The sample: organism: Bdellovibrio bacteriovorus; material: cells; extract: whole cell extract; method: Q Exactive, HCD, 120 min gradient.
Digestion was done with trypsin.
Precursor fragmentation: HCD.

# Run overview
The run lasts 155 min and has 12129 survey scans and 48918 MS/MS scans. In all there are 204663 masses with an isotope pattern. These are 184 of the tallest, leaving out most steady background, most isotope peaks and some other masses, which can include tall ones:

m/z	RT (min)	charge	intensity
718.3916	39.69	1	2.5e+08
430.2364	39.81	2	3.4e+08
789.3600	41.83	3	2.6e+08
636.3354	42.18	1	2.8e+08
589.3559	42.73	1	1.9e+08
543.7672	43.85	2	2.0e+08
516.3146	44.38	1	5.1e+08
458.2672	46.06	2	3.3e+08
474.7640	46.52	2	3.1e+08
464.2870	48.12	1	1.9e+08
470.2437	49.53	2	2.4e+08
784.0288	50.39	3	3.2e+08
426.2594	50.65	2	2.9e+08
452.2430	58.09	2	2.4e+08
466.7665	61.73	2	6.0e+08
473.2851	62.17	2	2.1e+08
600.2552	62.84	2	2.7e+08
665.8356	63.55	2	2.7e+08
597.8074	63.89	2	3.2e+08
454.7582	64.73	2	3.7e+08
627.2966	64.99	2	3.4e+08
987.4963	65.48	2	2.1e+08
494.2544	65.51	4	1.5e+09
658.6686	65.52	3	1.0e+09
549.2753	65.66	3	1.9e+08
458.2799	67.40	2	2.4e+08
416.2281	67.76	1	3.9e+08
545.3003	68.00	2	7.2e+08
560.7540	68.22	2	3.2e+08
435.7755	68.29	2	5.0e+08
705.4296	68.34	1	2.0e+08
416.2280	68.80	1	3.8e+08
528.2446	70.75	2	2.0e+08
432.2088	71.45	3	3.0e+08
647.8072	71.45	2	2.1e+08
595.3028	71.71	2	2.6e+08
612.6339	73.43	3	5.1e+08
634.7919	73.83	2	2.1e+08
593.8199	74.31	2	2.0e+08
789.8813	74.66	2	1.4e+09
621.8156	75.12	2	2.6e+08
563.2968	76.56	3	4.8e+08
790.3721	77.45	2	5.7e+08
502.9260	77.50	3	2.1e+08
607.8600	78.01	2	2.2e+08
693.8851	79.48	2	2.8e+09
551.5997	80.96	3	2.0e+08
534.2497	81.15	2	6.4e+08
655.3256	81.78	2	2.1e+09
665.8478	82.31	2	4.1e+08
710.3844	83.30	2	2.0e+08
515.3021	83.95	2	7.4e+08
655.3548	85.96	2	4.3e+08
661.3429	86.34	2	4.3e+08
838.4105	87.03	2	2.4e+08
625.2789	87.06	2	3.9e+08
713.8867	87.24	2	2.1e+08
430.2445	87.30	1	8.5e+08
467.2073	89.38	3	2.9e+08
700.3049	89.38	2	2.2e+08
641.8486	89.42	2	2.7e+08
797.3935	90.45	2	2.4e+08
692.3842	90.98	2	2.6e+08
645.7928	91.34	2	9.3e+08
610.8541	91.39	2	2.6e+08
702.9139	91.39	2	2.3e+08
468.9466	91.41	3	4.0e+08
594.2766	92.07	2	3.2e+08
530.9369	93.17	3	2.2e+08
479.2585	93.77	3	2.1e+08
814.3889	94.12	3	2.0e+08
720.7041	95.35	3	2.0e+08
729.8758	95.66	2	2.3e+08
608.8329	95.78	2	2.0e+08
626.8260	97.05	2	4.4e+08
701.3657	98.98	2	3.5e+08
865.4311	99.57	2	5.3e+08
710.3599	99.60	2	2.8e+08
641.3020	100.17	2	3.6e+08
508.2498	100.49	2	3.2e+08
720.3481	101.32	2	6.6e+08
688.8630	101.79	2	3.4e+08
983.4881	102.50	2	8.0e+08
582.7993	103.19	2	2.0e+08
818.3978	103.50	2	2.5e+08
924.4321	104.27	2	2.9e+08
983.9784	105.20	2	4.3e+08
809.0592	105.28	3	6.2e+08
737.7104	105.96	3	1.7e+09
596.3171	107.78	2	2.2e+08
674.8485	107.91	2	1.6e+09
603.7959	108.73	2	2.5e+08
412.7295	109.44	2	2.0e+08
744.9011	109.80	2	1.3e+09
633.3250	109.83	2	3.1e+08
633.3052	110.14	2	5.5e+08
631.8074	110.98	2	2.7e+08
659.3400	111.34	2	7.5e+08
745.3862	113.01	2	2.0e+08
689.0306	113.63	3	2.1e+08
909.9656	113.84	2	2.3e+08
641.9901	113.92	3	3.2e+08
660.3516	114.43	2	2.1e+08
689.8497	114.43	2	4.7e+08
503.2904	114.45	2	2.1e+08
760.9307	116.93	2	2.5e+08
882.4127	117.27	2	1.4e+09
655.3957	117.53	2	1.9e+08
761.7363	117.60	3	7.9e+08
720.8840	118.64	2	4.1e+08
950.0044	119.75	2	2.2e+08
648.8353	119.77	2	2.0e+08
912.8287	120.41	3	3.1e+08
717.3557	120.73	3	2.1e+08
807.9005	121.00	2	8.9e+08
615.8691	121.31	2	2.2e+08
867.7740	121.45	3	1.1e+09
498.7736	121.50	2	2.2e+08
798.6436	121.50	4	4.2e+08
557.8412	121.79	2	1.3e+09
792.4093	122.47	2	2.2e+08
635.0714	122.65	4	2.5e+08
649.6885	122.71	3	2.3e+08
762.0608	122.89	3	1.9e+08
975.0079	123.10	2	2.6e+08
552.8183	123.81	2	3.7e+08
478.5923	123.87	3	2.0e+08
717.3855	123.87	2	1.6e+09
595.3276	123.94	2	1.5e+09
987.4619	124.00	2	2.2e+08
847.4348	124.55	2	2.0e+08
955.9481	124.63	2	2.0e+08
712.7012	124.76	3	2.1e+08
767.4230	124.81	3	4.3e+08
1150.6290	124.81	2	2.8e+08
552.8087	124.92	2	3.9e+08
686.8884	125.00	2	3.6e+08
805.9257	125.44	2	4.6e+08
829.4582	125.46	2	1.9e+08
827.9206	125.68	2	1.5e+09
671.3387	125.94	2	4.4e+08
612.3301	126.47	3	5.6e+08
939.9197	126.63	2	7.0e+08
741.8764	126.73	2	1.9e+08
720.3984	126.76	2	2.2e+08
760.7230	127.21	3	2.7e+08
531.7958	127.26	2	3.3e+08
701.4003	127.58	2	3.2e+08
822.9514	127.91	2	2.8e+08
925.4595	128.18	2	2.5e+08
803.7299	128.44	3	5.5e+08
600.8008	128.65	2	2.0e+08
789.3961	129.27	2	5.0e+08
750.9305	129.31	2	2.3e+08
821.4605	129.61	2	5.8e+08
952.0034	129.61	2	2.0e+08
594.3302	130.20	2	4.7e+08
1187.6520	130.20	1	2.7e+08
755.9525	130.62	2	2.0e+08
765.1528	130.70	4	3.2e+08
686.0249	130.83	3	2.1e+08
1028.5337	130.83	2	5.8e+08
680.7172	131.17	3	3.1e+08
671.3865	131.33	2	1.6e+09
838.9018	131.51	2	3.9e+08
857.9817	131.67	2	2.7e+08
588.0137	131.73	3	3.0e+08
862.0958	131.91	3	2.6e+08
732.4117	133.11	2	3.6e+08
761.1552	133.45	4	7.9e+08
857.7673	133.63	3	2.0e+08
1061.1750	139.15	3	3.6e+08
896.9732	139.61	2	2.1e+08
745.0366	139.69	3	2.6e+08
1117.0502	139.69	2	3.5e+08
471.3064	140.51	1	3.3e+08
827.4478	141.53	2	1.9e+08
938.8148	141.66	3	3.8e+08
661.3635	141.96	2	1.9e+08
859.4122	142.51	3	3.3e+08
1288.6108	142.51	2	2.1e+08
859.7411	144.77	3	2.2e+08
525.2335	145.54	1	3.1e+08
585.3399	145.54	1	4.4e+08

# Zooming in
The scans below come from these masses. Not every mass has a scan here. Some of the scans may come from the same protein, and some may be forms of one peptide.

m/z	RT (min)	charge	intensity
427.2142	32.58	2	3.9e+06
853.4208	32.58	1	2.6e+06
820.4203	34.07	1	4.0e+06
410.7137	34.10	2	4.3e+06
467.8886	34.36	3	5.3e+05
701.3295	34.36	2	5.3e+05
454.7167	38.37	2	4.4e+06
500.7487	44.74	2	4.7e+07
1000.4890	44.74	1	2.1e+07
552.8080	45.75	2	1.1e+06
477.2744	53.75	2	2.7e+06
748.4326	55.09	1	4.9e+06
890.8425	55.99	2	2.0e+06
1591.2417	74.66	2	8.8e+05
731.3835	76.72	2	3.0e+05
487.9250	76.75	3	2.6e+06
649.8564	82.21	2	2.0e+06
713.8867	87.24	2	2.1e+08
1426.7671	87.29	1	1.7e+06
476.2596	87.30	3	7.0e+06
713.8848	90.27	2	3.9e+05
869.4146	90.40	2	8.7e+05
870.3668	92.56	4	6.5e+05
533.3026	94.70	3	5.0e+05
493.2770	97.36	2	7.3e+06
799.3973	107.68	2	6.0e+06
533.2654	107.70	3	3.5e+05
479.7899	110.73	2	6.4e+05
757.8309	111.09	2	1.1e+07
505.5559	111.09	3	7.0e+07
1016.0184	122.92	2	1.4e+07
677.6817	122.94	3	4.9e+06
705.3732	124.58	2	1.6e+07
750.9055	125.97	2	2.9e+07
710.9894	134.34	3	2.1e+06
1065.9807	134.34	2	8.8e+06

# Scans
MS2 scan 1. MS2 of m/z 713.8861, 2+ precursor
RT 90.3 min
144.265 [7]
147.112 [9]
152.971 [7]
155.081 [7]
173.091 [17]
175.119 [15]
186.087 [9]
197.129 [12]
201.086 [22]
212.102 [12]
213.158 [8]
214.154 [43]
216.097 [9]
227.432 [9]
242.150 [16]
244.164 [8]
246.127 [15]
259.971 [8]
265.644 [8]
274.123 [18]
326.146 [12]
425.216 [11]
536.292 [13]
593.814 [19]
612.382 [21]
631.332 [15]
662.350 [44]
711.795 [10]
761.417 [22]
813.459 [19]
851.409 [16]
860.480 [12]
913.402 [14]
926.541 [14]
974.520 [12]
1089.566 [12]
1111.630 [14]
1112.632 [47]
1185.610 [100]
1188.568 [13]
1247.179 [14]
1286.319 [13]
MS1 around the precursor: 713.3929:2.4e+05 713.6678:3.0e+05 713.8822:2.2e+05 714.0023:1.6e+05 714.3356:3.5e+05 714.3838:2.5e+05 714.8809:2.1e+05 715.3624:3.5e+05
Shortlist:
  QIPNNVVSLESAR (prob. 0.99)
From: Uncharacterized protein (Bd1970, Q6MLN7)
Fragment annotation: 175.119 y1, 214.154 a2, 242.150 b2, 326.146 int. PNN, 425.216 int. PNNV, 662.350 y6, 761.417 y7, 860.480 y8, 974.520 y9, 1185.610 y11

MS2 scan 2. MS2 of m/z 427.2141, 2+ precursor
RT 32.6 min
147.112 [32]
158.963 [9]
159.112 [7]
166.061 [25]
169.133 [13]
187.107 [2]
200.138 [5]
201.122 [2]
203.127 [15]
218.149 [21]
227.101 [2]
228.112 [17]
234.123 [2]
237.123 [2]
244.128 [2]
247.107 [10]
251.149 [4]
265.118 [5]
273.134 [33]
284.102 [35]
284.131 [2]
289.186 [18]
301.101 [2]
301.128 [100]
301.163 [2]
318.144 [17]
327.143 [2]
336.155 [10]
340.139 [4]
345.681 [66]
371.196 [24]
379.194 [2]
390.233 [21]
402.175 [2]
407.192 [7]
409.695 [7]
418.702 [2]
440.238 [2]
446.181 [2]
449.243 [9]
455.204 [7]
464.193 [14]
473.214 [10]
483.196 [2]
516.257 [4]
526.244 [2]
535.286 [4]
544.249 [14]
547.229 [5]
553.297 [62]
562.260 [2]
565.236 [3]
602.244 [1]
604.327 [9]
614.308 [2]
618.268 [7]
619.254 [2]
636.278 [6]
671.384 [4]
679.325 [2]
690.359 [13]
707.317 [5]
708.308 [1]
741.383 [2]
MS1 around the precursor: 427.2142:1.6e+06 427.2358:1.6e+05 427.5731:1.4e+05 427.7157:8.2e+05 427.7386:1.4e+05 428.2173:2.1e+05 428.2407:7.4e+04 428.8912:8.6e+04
Shortlist:
  YHYTAAK (prob. 0.99)
From: Uncharacterized protein (Bd1970, Q6MLN7)
Fragment annotation: 147.112 y1, 187.107 y4-NH3++, 200.138 y2-H2O, 201.122 y2-NH3, 218.149 y2, 237.123 int. YT-CO, 244.128 int. TAA, 247.107 int. YT-H2O, 265.118 int. YT, 273.134 a2, 289.186 y3, 301.128 b2, 318.144 int. YTA-H2O, 336.155 int. YTA, 345.681 y6++, 390.233 y4, 402.175 int. HYT, 407.192 int. YTAA, 418.702 precursor-NH3++, 446.181 b3-H2O, 464.193 b3, 473.214 int. HYTA, 535.286 y5-H2O, 547.229 b4-H2O, 553.297 y5, 565.236 b4, 618.268 b5-H2O, 636.278 b5, 690.359 y6, 707.317 b6

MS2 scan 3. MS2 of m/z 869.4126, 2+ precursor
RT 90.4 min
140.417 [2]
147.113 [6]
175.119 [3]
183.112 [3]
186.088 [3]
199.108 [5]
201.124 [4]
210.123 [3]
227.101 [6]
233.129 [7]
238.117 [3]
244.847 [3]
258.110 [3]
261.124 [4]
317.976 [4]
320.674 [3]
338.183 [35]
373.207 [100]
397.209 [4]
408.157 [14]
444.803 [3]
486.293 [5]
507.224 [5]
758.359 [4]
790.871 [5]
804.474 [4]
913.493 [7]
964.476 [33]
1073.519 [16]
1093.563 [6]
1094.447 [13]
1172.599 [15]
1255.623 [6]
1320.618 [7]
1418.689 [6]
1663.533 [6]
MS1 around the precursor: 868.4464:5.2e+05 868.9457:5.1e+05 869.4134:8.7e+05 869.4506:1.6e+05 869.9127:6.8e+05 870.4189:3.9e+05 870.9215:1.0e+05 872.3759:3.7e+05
Shortlist:
  GTPYM(ox)VC(cam)EGQIIPEK (prob. 0.90)
From: ATP-dependent protease La domain protein (lon, Q6ML08)
Fragment annotation: 147.113 y1, 186.088 int. GQ, 199.108 int. TP, 227.101 int. PE, 233.129 int. PY-CO, 238.117 b3-H2O, 261.124 int. PY, 373.207 y3, 408.157 int. PYM(ox), 486.293 y4, 507.224 int. PYM(ox)V, 913.493 y8, 1073.519 y9, 1172.599 y10, 1418.689 y12-CH4SO

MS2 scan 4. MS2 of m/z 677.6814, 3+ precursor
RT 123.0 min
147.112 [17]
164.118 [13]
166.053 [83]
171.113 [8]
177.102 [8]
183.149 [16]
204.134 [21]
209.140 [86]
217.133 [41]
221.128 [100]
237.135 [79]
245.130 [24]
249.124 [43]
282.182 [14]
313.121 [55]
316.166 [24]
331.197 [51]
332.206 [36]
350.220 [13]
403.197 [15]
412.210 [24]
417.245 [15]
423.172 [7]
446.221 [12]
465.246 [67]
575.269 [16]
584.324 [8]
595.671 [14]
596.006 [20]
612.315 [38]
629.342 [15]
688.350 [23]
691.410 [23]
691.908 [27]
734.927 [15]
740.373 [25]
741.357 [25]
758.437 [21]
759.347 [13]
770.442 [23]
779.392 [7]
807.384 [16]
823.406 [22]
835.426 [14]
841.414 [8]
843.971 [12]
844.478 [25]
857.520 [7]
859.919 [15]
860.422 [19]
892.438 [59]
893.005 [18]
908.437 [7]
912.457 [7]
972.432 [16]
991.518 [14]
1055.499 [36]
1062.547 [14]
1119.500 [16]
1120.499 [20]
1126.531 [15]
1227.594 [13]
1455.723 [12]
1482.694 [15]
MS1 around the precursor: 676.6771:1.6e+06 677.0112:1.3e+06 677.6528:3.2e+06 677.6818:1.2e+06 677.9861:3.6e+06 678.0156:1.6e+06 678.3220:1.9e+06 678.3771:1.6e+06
Shortlist:
  EAVETQTPIAVGFIEDPSK (prob. 0.90)
From: ATP-dependent protease La domain protein (lon, Q6ML08)
Fragment annotation: 147.112 y1, 331.197 y3, 446.221 y4, 575.269 y5, 688.350 y6, 759.347 b7, 835.426 y7, 892.438 y8, 991.518 y9, 1062.547 y10

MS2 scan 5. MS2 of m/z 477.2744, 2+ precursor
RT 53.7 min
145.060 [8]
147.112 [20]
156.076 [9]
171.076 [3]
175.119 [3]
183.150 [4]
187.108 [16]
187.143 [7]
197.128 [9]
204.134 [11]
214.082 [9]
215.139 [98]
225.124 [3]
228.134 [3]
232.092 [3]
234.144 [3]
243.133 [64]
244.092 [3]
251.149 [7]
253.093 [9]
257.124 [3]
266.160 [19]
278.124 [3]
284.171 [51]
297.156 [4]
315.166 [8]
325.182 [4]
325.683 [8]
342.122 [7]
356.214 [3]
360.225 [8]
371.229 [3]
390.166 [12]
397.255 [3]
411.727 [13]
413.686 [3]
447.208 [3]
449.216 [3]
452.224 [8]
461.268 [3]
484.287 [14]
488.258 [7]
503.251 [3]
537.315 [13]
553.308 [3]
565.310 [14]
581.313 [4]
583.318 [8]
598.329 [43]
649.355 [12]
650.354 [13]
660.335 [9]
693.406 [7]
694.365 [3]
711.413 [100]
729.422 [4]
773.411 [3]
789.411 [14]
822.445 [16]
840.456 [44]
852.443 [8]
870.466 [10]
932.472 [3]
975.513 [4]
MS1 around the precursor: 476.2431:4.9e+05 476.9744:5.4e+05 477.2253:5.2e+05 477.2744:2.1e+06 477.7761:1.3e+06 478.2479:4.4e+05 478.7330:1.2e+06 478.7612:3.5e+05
Shortlist:
  LELNSLHK (prob. 0.99)
From: ATP-dependent protease La domain protein (lon, Q6ML08)
Fragment annotation: 147.112 y1, 215.139 a2, 225.124 b2-H2O, 228.134 int. LN, 243.133 b2, 251.149 int. LH, 266.160 y2-H2O, 284.171 y2, 297.156 int. LNS-H2O, 315.166 int. LNS, 356.214 b3, 397.255 y3, 411.727 y7-H2O++, 452.224 int. NSLH, 484.287 y4, 598.329 y5, 693.406 y6-H2O, 711.413 y6, 822.445 y7-H2O, 840.456 y7

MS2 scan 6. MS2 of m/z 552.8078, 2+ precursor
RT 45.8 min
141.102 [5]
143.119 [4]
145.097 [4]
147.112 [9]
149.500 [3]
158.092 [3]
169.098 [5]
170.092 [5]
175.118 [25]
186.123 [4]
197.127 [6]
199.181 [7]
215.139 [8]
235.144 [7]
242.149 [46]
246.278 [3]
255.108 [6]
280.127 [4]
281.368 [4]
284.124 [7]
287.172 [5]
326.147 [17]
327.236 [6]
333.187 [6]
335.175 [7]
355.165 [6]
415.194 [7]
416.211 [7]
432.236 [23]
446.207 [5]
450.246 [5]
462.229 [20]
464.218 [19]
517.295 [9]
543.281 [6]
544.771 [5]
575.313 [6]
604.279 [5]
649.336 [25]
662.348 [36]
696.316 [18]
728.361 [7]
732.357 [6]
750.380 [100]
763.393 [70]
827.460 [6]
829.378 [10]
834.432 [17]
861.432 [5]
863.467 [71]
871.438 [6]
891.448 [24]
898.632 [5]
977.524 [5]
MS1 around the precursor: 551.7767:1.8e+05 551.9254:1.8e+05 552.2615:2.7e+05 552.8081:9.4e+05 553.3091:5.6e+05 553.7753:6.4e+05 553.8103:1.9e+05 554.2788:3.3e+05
Shortlist:
  AGLITK(cam)EGMK (prob. 0.75)
  something else (prob. 0.25)
From: Uncharacterized protein (Bd1970, Q6MLN7), if the peptide is right
Fragment annotation: 147.112 y1, 197.127 int. IT-H2O, 215.139 int. IT, 242.149 b3, 287.172 int. TK(cam), 335.175 y3, 416.211 int. TK(cam)E, 432.236 y7++, 446.207 y4-H2O, 464.218 y4, 517.295 y9++, 649.336 y5, 750.380 y6, 827.460 b8, 863.467 y7

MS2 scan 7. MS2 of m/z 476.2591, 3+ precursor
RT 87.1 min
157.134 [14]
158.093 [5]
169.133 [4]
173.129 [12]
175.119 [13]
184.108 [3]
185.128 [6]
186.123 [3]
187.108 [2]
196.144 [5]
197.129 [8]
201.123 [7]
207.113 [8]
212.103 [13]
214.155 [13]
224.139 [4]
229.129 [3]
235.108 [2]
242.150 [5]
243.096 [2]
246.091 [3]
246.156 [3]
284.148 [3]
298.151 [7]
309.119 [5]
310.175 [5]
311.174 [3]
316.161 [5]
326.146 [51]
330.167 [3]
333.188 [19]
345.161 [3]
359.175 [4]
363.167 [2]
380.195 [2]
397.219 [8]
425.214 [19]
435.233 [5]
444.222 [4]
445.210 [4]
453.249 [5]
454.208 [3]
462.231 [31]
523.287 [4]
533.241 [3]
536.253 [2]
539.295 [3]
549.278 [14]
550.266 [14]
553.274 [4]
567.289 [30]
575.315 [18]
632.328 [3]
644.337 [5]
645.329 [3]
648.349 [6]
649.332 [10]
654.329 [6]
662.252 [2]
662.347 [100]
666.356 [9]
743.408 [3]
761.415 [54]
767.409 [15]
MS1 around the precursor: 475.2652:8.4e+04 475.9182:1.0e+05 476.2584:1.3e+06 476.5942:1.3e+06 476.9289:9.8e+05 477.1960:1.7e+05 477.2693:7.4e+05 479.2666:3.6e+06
The same neutral mass as scan 1, at another charge, but 3 min earlier. The peaks in common include scan 1's b2, y1, y6 and y7.
Shortlist:
  QIPNNVVSLESAR (prob. 0.99)
From: Uncharacterized protein (Bd1970, Q6MLN7)
Fragment annotation: 158.093 y1-NH3, 173.129 int. SL-CO, 175.119 y1, 184.108 int. PN-CO, 187.108 int. VS, 201.123 int. SL, 212.103 int. PN, 214.155 a2, 224.139 b2-H2O, 229.129 y2-NH3, 242.150 b2, 246.156 y2, 316.161 y3-NH3, 326.146 int. PNN, 330.167 int. SLE, 333.188 y3, 425.214 int. PNNV, 435.233 b4-H2O, 444.222 y4-H2O, 453.249 b4, 462.231 y4, 539.295 a5, 549.278 b5-H2O, 550.266 b5-NH3, 567.289 b5, 575.315 y5, 644.337 y6-H2O, 648.349 b6-H2O, 649.332 b6-NH3, 662.347 y6, 666.356 b6, 743.408 y7-H2O, 761.415 y7

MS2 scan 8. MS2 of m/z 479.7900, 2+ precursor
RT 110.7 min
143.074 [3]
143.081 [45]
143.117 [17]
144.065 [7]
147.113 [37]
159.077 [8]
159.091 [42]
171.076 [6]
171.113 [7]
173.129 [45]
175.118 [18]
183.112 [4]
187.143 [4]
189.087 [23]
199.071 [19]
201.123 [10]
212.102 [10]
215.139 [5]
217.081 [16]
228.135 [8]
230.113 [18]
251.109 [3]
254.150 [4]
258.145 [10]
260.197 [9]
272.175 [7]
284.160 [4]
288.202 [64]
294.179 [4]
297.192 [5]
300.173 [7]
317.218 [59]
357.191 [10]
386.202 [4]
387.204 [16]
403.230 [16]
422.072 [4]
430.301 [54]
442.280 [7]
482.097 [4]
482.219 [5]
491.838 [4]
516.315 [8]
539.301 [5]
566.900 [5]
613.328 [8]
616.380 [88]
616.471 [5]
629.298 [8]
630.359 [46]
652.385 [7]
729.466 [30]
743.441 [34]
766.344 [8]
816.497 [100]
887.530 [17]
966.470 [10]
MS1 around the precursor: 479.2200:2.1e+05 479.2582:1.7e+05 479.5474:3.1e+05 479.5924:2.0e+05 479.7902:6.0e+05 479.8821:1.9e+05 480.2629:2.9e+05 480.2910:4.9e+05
Shortlist:
  AASLWLGLK (prob. 0.99)
From: Glycosyltransferase 2-like domain-containing protein (Bd1122, Q6MNV8)
Fragment annotation: 143.081 b2, 143.117 int. LG-CO, 147.113 y1, 159.077 int. AS, 159.091 immonium W, 171.113 int. LG, 173.129 int. SL-CO, 183.112 int. SL-H2O, 201.123 int. SL, 212.102 b3-H2O, 230.113 b3, 260.197 y2, 317.218 y3, 357.191 int. WLG, 387.204 int. SLW, 430.301 y4, 616.380 y5, 729.466 y6, 816.497 y7, 887.530 y8

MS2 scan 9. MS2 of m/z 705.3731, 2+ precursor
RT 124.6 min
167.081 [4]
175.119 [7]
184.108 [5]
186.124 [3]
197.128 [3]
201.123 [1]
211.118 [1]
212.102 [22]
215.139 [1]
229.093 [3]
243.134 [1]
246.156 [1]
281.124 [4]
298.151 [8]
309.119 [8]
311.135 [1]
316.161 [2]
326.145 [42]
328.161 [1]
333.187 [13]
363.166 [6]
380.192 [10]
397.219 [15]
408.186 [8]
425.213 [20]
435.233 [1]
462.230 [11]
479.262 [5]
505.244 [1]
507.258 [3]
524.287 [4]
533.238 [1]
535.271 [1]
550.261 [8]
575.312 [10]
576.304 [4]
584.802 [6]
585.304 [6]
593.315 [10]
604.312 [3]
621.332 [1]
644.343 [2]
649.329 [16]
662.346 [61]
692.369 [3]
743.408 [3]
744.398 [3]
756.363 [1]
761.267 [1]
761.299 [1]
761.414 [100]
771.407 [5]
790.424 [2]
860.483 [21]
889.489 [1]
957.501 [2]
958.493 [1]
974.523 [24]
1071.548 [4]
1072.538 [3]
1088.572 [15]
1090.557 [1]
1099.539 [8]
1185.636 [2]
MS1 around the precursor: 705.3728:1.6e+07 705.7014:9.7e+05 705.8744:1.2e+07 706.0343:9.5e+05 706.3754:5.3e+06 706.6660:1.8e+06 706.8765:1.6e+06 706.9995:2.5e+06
Compared with scan 7, the neutral mass is about 17.02 Da lighter. Shared peaks include scan 7's y1, y2, y3, y4, y5, y6 and y7. Moved by the same mass: scan 7's b5 to 550.261, b6 to 649.329.
Shortlist:
  (pyro)-QIPNNVVSLESAR (prob. 0.99)
From: Uncharacterized protein (Bd1970, Q6MLN7)
Fragment annotation: 175.119 y1, 184.108 int. PN-CO, 197.128 a2, 201.123 int. SL, 212.102 int. PN, 215.139 int. LE-CO, 229.093 int. NN, 243.134 int. LE, 246.156 y2, 316.161 y3-NH3, 326.145 int. PNN, 328.161 int. NNV, 333.187 y3, 425.213 int. PNNV, 462.230 y4, 533.238 b5-NH3, 550.261 b5, 575.312 y5, 584.802 y11-NH3++, 585.304 y11-NH3++ isotope, 593.315 y11++, 621.332 a6, 649.329 b6, 662.346 y6, 743.408 y7-H2O, 761.414 y7, 860.483 y8, 957.501 y9-NH3, 974.523 y9, 1071.548 y10-NH3, 1088.572 y10

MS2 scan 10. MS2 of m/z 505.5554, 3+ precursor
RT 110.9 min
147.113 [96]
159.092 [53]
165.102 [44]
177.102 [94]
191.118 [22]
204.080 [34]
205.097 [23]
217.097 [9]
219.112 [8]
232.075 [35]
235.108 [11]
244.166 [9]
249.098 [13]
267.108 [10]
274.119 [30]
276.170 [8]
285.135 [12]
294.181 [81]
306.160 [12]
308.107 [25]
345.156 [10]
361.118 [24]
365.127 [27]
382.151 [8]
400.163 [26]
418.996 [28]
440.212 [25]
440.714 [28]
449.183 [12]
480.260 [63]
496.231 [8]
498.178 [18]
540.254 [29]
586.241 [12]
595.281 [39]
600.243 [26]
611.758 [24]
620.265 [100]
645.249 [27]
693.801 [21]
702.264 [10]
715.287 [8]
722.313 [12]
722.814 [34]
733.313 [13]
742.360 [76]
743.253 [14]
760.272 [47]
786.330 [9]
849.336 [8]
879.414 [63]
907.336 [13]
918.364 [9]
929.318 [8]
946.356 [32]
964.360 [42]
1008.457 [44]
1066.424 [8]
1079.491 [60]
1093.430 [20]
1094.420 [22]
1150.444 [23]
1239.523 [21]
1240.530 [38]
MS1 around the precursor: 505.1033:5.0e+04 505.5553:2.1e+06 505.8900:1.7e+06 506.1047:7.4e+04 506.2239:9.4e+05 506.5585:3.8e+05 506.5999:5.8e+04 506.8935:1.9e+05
Shortlist:
  AGFC(cam)AEHFDWFK (prob. 0.99)
From: Uncharacterized protein (Bd1970, Q6MLN7)
Fragment annotation: 147.113 y1, 159.092 immonium W, 177.102 int. GF-CO, 204.080 int. C(cam)A-CO, 205.097 int. GF, 232.075 int. C(cam)A, 249.098 int. EH-H2O, 267.108 int. EH, 276.170 y2-H2O, 285.135 int. HF, 294.181 y2, 308.107 int. FC(cam), 361.118 int. C(cam)AE, 365.127 int. GFC(cam), 400.163 int. HFD, 440.212 y6++, 440.714 y6++ isotope, 449.183 int. FDW, 480.260 y3, 498.178 int. C(cam)AEH, 540.254 y8++, 586.241 int. HFDW, 595.281 y4, 611.758 y9-NH3++, 620.265 y9++, 693.801 y10++, 722.313 y11++, 742.360 y5, 879.414 y6, 1008.457 y7, 1079.491 y8, 1239.523 y9

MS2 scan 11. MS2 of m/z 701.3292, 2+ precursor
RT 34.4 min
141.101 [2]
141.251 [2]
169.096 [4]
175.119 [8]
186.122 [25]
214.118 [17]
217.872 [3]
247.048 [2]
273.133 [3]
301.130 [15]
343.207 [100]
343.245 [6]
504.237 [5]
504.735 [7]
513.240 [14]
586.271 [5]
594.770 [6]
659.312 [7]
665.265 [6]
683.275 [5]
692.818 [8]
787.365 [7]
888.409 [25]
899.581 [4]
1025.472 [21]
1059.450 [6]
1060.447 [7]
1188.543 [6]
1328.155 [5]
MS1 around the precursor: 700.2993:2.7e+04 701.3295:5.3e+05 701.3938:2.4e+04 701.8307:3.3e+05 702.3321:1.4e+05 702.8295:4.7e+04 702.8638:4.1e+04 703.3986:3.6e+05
Shortlist:
  NVYHTQNSDPAR (prob. 0.99)
From: Putative oxidoreductase (Bd0037, Q6MRN8)
Fragment annotation: 141.101 int. PA-CO, 169.096 int. PA, 175.119 y1, 186.122 a2, 214.118 b2, 273.133 int. YH-CO, 301.130 int. YH, 343.207 y3, 504.237 y9-H2O++, 513.240 y9++, 594.770 y10++, 659.312 y6, 692.818 precursor-NH3++, 787.365 y7, 888.409 y8, 1025.472 y9, 1059.450 b9, 1060.447 b9 isotope, 1188.543 y10

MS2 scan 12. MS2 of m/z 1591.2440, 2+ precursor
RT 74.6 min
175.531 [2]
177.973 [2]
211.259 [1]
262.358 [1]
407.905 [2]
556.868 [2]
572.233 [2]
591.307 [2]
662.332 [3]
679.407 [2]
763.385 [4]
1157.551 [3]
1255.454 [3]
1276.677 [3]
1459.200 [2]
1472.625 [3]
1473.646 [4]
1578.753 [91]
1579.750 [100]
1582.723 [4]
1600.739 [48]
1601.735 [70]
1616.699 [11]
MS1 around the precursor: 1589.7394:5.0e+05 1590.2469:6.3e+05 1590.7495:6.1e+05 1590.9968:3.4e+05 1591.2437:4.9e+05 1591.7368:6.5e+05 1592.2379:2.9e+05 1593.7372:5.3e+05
Shortlist: unidentified

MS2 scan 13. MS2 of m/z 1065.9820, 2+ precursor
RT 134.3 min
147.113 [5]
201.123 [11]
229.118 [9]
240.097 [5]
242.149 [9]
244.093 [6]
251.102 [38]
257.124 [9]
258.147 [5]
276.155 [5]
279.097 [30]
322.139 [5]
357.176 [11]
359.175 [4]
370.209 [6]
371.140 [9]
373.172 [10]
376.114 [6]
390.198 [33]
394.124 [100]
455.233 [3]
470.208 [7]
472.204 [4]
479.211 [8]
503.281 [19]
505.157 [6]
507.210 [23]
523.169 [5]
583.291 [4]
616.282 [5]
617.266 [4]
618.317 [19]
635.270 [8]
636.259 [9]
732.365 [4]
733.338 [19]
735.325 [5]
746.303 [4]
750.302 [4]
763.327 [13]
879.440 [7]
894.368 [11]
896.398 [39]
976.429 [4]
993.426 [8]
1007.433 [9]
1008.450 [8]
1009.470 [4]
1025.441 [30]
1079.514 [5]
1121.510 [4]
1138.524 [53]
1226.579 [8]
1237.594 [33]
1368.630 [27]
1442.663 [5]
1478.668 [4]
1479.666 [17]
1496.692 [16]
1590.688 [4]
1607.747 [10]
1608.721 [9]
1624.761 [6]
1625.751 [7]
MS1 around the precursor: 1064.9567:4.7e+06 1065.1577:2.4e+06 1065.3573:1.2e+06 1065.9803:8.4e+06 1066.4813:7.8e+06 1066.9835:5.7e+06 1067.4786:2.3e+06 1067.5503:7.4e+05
Shortlist:
  DYDLQQMVLEYDDINEK (prob. 0.98)
From: ATP-dependent protease La domain protein (lon, Q6ML08)
Fragment annotation: 147.113 y1, 201.123 int. DL-CO, 229.118 int. DL, 242.149 int. LQ, 244.093 int. NE, 251.102 a2, 257.124 int. QQ, 258.147 y2-H2O, 276.155 y2, 279.097 b2, 357.176 int. DLQ, 359.175 int. QMV, 370.209 int. LQQ, 373.172 y3-NH3, 376.114 b3-H2O, 390.198 y3, 394.124 b3, 472.204 int. DINE, 479.211 a4, 503.281 y4, 507.210 b4, 523.169 int. EYDD, 635.270 b5, 733.338 y6, 735.325 a6, 746.303 b6-NH3, 763.327 b6, 894.368 b7, 896.398 y7, 993.426 b8, 1007.433 y8-H2O, 1025.441 y8, 1121.510 y9-NH3, 1138.524 y9, 1237.594 y10, 1368.630 y11, 1478.668 y12-H2O, 1479.666 y12-NH3, 1496.692 y12, 1624.761 y13, 1625.751 y13 isotope

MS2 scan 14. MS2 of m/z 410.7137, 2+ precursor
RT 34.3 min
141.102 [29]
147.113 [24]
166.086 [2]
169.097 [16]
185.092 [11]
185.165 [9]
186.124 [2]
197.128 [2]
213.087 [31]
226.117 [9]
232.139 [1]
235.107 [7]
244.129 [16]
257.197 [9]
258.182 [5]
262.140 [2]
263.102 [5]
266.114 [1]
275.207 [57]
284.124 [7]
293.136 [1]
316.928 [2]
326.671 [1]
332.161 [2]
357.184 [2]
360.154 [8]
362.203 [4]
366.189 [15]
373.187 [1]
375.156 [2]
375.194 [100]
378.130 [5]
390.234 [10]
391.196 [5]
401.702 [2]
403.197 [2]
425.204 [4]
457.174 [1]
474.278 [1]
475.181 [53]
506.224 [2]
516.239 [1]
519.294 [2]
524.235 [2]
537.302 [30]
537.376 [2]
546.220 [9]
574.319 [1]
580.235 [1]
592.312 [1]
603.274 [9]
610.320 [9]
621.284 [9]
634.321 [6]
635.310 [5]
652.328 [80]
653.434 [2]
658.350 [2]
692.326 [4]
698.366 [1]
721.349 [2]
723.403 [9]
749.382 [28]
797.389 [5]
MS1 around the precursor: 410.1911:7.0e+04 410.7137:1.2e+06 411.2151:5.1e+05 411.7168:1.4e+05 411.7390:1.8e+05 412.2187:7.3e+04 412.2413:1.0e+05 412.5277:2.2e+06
Shortlist:
  APDFDKK (prob. 0.99)
From: Uncharacterized protein (Bd1970, Q6MLN7)
Fragment annotation: 141.102 a2, 147.113 y1, 169.097 b2, 185.092 int. PD-CO, 213.087 int. PD, 235.107 int. DF-CO, 244.129 int. DK, 257.197 y2-H2O, 258.182 y2-NH3, 263.102 int. DF, 266.114 b3-H2O, 275.207 y2, 284.124 b3, 326.671 y5++, 360.154 int. PDF, 366.189 y6-H2O++, 375.194 y6++, 378.130 int. DFD, 390.234 y3, 391.196 int. FDK, 475.181 int. PDFD, 506.224 int. DFDK, 519.294 y4-H2O, 537.302 y4, 546.220 b5, 603.274 int. PDFDK, 634.321 y5-H2O, 652.328 y5, 749.382 y6

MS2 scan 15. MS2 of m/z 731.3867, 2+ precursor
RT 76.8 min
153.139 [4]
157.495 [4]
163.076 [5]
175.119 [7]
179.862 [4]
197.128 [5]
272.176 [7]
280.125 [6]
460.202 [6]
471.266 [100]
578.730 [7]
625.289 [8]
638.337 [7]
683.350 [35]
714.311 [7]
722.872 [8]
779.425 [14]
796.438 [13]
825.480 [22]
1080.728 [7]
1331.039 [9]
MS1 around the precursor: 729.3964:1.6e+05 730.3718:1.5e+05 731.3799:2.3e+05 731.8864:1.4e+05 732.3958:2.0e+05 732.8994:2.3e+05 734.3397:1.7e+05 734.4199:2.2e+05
Shortlist:
  WIQTHIPDPAQR (prob. 0.90)
From: ATP-dependent protease La domain protein (lon, Q6ML08)
Fragment annotation: 175.119 y1, 272.176 a2, 471.266 y4, 638.337 y11++, 683.350 y6, 722.872 precursor-NH3++, 779.425 b6, 796.438 y7

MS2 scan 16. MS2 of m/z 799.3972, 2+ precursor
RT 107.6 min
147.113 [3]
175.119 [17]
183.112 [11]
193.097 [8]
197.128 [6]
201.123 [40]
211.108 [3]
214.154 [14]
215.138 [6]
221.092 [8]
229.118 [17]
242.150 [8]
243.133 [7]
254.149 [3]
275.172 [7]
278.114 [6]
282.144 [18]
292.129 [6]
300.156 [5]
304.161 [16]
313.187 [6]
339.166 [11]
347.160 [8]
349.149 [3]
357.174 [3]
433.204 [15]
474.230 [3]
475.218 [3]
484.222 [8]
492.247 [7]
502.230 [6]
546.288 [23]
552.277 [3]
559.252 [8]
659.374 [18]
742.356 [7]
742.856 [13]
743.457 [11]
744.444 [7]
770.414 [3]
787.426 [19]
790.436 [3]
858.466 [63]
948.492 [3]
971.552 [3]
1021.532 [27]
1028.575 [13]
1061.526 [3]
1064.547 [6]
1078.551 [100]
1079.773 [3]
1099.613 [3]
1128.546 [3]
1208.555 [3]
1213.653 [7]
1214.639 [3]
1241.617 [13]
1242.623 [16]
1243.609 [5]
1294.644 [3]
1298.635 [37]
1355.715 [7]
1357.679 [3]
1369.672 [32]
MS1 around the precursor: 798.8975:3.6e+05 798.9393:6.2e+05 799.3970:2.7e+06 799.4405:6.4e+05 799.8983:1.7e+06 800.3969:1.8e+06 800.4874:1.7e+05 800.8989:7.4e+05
Shortlist:
  EVAGYGYAQIIEER (prob. 0.99)
From: ATP-dependent protease La domain protein (lon, Q6ML08)
Fragment annotation: 175.119 y1, 193.097 int. GY-CO, 201.123 a2, 211.108 b2-H2O, 215.138 int. IE-CO, 221.092 int. GY, 229.118 b2, 243.133 int. IE, 278.114 int. GYG, 282.144 b3-H2O, 292.129 int. AGY, 300.156 b3, 304.161 y2, 339.166 b4-H2O, 349.149 int. AGYG, 357.174 b4, 433.204 y3, 502.230 b5-H2O, 546.288 y4, 559.252 b6-H2O, 659.374 y5, 787.426 y6, 858.466 y7, 1021.532 y8, 1061.526 y9-NH3, 1078.551 y9, 1241.617 y10, 1242.623 y10 isotope, 1294.644 b12, 1298.635 y11, 1369.672 y12
Probably mixed in: QIAANAGLDGAIVLDR, 2+, precursor 798.94. Ions: 242.150 b2, 313.187 b3, 971.552 y9, 1028.575 y10, 1099.613 y11, 1213.653 y12

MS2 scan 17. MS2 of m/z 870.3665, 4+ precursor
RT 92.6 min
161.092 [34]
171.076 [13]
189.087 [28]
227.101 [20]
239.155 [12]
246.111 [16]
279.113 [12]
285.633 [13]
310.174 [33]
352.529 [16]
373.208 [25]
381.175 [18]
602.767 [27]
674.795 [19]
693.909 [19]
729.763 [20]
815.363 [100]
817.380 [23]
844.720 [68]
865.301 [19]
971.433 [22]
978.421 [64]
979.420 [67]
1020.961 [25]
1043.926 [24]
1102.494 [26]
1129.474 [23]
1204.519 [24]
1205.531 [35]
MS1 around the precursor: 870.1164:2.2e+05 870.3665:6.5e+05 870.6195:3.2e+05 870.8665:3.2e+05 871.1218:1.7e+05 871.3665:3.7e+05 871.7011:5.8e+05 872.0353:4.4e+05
Shortlist: no reliable match

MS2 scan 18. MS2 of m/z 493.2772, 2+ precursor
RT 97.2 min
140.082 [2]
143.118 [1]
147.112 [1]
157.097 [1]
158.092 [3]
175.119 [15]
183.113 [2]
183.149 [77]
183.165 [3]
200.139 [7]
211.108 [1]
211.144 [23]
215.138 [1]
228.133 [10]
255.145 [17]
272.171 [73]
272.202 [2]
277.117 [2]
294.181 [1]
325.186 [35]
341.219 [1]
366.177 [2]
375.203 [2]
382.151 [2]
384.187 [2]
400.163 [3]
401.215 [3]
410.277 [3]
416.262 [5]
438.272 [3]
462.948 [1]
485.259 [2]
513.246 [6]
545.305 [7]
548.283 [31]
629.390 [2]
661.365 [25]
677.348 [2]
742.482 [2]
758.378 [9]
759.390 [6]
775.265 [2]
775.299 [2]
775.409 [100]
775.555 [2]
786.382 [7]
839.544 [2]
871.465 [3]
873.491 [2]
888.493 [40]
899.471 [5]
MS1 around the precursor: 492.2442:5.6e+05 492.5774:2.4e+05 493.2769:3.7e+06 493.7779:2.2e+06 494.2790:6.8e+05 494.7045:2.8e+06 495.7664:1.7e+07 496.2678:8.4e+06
Shortlist:
  PLNIFEPR (prob. 0.99)
From: ATP-dependent protease La domain protein (lon, Q6ML08)
Fragment annotation: 158.092 y1-NH3, 175.119 y1, 183.149 a2, 200.139 int. LN-CO, 211.144 b2, 228.133 int. LN, 255.145 y2-NH3, 272.171 y2, 277.117 int. FE, 325.186 b3, 341.219 int. LNI, 375.203 int. NIF, 384.187 y3-NH3, 401.215 y3, 410.277 a4, 438.272 b4, 548.283 y4, 661.365 y5, 758.378 y6-NH3, 775.409 y6, 871.465 y7-NH3, 888.493 y7

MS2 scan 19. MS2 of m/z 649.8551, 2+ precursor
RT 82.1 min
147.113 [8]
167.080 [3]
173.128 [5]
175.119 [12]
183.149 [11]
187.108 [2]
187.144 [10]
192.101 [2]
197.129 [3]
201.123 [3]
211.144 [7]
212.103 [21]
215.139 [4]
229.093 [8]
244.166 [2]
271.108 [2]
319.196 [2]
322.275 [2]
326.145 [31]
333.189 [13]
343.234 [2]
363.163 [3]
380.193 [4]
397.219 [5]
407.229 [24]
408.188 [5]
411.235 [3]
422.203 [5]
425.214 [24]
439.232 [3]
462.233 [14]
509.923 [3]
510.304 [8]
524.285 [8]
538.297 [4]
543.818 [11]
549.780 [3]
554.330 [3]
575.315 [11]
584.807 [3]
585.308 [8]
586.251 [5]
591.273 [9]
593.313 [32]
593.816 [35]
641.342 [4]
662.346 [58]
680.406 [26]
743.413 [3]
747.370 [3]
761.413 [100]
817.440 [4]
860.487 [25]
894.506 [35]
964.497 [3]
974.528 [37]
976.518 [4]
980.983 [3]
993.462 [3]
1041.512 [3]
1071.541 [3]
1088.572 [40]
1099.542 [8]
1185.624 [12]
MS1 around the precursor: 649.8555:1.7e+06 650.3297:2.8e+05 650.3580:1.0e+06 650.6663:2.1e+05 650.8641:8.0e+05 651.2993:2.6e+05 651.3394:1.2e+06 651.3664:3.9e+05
Compared with scan 7, this peptide measures about 128.06 Da lighter. Recurring here: scan 7's y1, y3, y4, y5, y6 and y7. Shifted by that mass: that scan's b5 to 439.232 (b4 here), b6 to 538.297 (b5 here).
Shortlist:
  IPNNVVSLESAR (prob. 0.99)
From: Uncharacterized protein (Bd1970, Q6MLN7)
Fragment annotation: 173.128 int. SL-CO, 175.119 y1, 183.149 a2, 187.108 int. VS, 201.123 int. SL, 211.144 b2, 212.103 int. PN, 229.093 int. NN, 326.145 int. PNN, 333.189 y3, 411.235 a4, 422.203 b4-NH3, 425.214 int. PNNV, 439.232 b4, 462.233 y4, 510.304 a5, 524.285 int. PNNVV, 538.297 b5, 575.315 y5, 584.807 y11-NH3++, 593.313 y11++, 593.816 y11++ isotope, 641.342 precursor-NH3++, 662.346 y6, 743.413 y7-H2O, 761.413 y7, 860.487 y8, 974.528 y9, 1071.541 y10-NH3, 1088.572 y10, 1185.624 y11

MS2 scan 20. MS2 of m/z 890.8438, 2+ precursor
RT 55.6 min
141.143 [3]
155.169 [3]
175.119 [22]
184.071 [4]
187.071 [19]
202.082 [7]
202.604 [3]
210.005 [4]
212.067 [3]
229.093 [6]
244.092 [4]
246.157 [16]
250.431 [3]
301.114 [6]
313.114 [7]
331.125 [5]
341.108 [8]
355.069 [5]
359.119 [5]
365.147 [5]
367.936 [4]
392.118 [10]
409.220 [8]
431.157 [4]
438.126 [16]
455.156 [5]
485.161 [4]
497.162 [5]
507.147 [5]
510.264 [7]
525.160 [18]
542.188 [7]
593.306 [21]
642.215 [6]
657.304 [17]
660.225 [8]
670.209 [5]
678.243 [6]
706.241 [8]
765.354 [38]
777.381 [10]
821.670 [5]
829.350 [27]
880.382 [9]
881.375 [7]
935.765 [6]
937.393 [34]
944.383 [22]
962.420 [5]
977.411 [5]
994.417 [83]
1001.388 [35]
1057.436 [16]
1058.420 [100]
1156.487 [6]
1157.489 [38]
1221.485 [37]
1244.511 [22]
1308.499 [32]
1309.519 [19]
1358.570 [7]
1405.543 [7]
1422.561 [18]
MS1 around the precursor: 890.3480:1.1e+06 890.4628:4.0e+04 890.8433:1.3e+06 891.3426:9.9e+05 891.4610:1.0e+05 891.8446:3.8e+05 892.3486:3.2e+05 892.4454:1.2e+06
Shortlist: unknown

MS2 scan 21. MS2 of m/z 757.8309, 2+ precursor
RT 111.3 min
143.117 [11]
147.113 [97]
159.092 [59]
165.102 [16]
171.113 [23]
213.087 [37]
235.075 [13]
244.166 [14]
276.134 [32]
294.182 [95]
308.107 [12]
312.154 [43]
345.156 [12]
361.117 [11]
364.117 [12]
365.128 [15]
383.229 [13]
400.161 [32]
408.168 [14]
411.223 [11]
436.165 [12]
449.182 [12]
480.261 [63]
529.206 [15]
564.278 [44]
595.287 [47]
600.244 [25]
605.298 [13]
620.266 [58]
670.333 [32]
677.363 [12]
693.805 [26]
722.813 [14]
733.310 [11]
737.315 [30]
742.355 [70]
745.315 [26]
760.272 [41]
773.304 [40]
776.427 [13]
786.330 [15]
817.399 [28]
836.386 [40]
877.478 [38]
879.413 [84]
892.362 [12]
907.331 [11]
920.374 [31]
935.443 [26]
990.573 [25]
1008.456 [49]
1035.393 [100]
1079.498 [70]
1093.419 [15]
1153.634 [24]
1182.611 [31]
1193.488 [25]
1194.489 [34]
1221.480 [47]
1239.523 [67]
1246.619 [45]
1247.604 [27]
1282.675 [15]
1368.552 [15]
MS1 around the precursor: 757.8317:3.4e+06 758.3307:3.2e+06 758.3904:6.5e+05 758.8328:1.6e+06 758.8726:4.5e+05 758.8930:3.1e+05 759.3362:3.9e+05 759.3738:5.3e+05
The same neutral mass as scan 10, in a different charge state and at about the same time. The peaks in common include that scan's y4, y5, y6, y7, y8, y9, y9++ and y10++.
Shortlist:
  AGFC(cam)AEHFDWFK (prob. 0.99)
From: Uncharacterized protein (Bd1970, Q6MLN7)
Fragment annotation: 147.113 y1, 159.092 immonium W, 276.134 b3, 294.182 y2, 308.107 int. FC(cam), 361.117 int. C(cam)AE, 365.128 int. GFC(cam), 400.161 int. HFD, 408.168 a4, 436.165 b4, 449.182 int. FDW, 480.261 y3, 529.206 int. EHFD, 595.287 y4, 620.266 y9++, 693.805 y10++, 742.355 y5, 773.304 b7, 879.413 y6, 920.374 b8, 1008.456 y7, 1035.393 b9, 1079.498 y8, 1193.488 a10, 1194.489 a10 isotope, 1221.480 b10, 1239.523 y9, 1368.552 b11

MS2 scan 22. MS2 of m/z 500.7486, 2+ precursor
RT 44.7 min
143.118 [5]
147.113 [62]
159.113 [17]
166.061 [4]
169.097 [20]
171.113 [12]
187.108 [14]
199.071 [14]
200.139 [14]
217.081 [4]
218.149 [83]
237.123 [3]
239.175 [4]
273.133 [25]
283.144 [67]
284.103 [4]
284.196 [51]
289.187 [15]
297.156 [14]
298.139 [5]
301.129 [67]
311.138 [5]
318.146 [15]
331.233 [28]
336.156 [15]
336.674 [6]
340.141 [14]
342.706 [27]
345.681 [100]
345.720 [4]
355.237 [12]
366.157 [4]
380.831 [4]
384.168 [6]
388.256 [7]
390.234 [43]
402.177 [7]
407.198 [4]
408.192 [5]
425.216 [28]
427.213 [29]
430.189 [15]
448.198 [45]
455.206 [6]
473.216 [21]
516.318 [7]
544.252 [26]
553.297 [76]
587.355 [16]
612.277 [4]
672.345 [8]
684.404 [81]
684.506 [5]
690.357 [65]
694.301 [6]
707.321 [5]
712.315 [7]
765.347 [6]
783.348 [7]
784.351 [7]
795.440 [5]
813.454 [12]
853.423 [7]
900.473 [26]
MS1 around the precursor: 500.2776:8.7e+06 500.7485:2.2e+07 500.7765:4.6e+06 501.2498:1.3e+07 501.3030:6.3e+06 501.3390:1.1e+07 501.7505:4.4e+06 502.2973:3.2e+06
Relative to scan 2, the neutral mass is about 147.07 Da heavier. The peaks in common include scan 2's y1, y2, y3, y4, y5, y6 and y6++. Shifted by that mass: that scan's b2 to 448.198 (b3 here), b4 to 712.315 (b5 here), b5 to 783.348 (b6 here).
Shortlist:
  FYHYTAAK (prob. 0.99)
From: Uncharacterized protein (Bd1970, Q6MLN7)
Fragment annotation: 147.113 y1, 187.108 y4-NH3++, 200.139 y2-H2O, 218.149 y2, 273.133 int. YH-CO, 283.144 a2, 289.187 y3, 301.129 int. YH, 311.138 b2, 318.146 int. YTA-H2O, 336.156 int. YTA, 336.674 y6-H2O++, 345.681 y6++, 384.168 int. HYT-H2O, 390.234 y4, 402.177 int. HYT, 427.213 y7++, 430.189 b3-H2O, 448.198 b3, 473.216 int. HYTA, 553.297 y5, 672.345 y6-H2O, 690.357 y6, 694.301 b5-H2O, 712.315 b5, 783.348 b6, 853.423 y7

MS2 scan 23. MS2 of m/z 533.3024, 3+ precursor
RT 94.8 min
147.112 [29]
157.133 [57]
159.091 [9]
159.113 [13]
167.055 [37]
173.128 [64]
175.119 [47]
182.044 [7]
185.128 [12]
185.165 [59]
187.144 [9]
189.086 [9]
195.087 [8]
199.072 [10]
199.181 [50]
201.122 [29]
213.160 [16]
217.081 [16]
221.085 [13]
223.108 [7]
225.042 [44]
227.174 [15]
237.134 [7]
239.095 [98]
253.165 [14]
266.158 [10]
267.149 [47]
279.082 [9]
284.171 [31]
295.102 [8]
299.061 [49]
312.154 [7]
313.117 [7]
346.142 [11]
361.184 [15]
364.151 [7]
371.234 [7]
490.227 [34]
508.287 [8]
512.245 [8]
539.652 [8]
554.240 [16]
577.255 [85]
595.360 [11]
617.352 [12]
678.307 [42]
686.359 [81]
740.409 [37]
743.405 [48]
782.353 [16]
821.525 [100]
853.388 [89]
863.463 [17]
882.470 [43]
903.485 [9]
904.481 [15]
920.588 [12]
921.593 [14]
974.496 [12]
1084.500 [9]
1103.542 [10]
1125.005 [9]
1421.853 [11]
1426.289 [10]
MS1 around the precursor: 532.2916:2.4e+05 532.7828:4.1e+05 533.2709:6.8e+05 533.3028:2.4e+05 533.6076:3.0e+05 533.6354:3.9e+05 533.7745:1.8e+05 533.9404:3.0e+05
Shortlist:
  LLIRPLDVTSEADR (prob. 0.99)
From: Putative oxidoreductase (Bd0037, Q6MRN8)
Fragment annotation: 175.119 y1, 199.181 a2, 227.174 b2, 361.184 y3, 490.227 y4, 577.255 y5, 678.307 y6, 686.359 y12++, 821.525 b7, 920.588 b8

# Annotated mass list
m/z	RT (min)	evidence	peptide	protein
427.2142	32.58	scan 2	YHYTAAK	Uncharacterized protein (Q6MLN7)
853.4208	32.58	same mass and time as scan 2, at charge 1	YHYTAAK	Uncharacterized protein (Q6MLN7)
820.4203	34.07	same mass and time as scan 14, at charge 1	APDFDKK	Uncharacterized protein (Q6MLN7)
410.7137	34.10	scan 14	APDFDKK	Uncharacterized protein (Q6MLN7)
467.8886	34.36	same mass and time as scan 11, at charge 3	NVYHTQNSDPAR	Putative oxidoreductase (Q6MRN8)
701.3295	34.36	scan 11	NVYHTQNSDPAR	Putative oxidoreductase (Q6MRN8)
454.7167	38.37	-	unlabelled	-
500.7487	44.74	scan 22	FYHYTAAK	Uncharacterized protein (Q6MLN7)
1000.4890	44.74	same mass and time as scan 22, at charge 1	FYHYTAAK	Uncharacterized protein (Q6MLN7)
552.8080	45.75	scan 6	AGLITK(cam)EGMK (uncertain)	Uncharacterized protein (Q6MLN7), if the peptide is right
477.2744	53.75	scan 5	LELNSLHK	lon
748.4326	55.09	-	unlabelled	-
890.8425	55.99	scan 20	unlabelled	-
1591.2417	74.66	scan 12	unlabelled	-
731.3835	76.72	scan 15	WIQTHIPDPAQR	lon
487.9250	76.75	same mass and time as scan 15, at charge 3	WIQTHIPDPAQR	lon
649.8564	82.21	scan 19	IPNNVVSLESAR	Uncharacterized protein (Q6MLN7)
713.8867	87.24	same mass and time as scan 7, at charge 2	QIPNNVVSLESAR	Uncharacterized protein (Q6MLN7)
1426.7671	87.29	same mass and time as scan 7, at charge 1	QIPNNVVSLESAR	Uncharacterized protein (Q6MLN7)
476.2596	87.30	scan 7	QIPNNVVSLESAR	Uncharacterized protein (Q6MLN7)
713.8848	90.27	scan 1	QIPNNVVSLESAR	Uncharacterized protein (Q6MLN7)
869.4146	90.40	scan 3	GTPYM(ox)VC(cam)EGQIIPEK	lon
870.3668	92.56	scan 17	unlabelled	-
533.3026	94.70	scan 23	LLIRPLDVTSEADR	Putative oxidoreductase (Q6MRN8)
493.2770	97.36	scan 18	PLNIFEPR	lon
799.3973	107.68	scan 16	EVAGYGYAQIIEER	lon
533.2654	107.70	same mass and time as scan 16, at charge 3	EVAGYGYAQIIEER	lon
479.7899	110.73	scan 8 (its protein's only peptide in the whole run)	AASLWLGLK	Glycosyltransferase 2-like domain-containing protein (Q6MNV8) (rests on one peptide)
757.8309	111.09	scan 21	AGFC(cam)AEHFDWFK	Uncharacterized protein (Q6MLN7)
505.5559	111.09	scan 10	AGFC(cam)AEHFDWFK	Uncharacterized protein (Q6MLN7)
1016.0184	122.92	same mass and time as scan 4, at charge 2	EAVETQTPIAVGFIEDPSK	lon
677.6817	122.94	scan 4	EAVETQTPIAVGFIEDPSK	lon
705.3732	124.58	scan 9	(pyro)-QIPNNVVSLESAR	Uncharacterized protein (Q6MLN7)
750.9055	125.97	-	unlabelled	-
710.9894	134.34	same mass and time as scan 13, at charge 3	DYDLQQMVLEYDDINEK	lon
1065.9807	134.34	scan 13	DYDLQQMVLEYDDINEK	lon

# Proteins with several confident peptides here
- Scans 1, 2, 7, 9, 10, 14, 19, 21 and 22: 6 peptides of Uncharacterized protein (Bd1970, Q6MLN7). These scans cover residues 41-53, 66-77 and 88-102 of its 105 residues. Scan 6 may belong here too.
- Scans 3, 4, 5, 13, 15, 16 and 18: 7 peptides of ATP-dependent protease La domain protein (lon, Q6ML08). These scans cover residues 20-27, 34-52, 67-80, 104-118, 127-134, 139-150 and 174-190 of its 205 residues.
- Scans 11 and 23: 2 peptides of Putative oxidoreductase (Bd0037, Q6MRN8). These scans cover residues 67-80 and 205-216 of its 308 residues.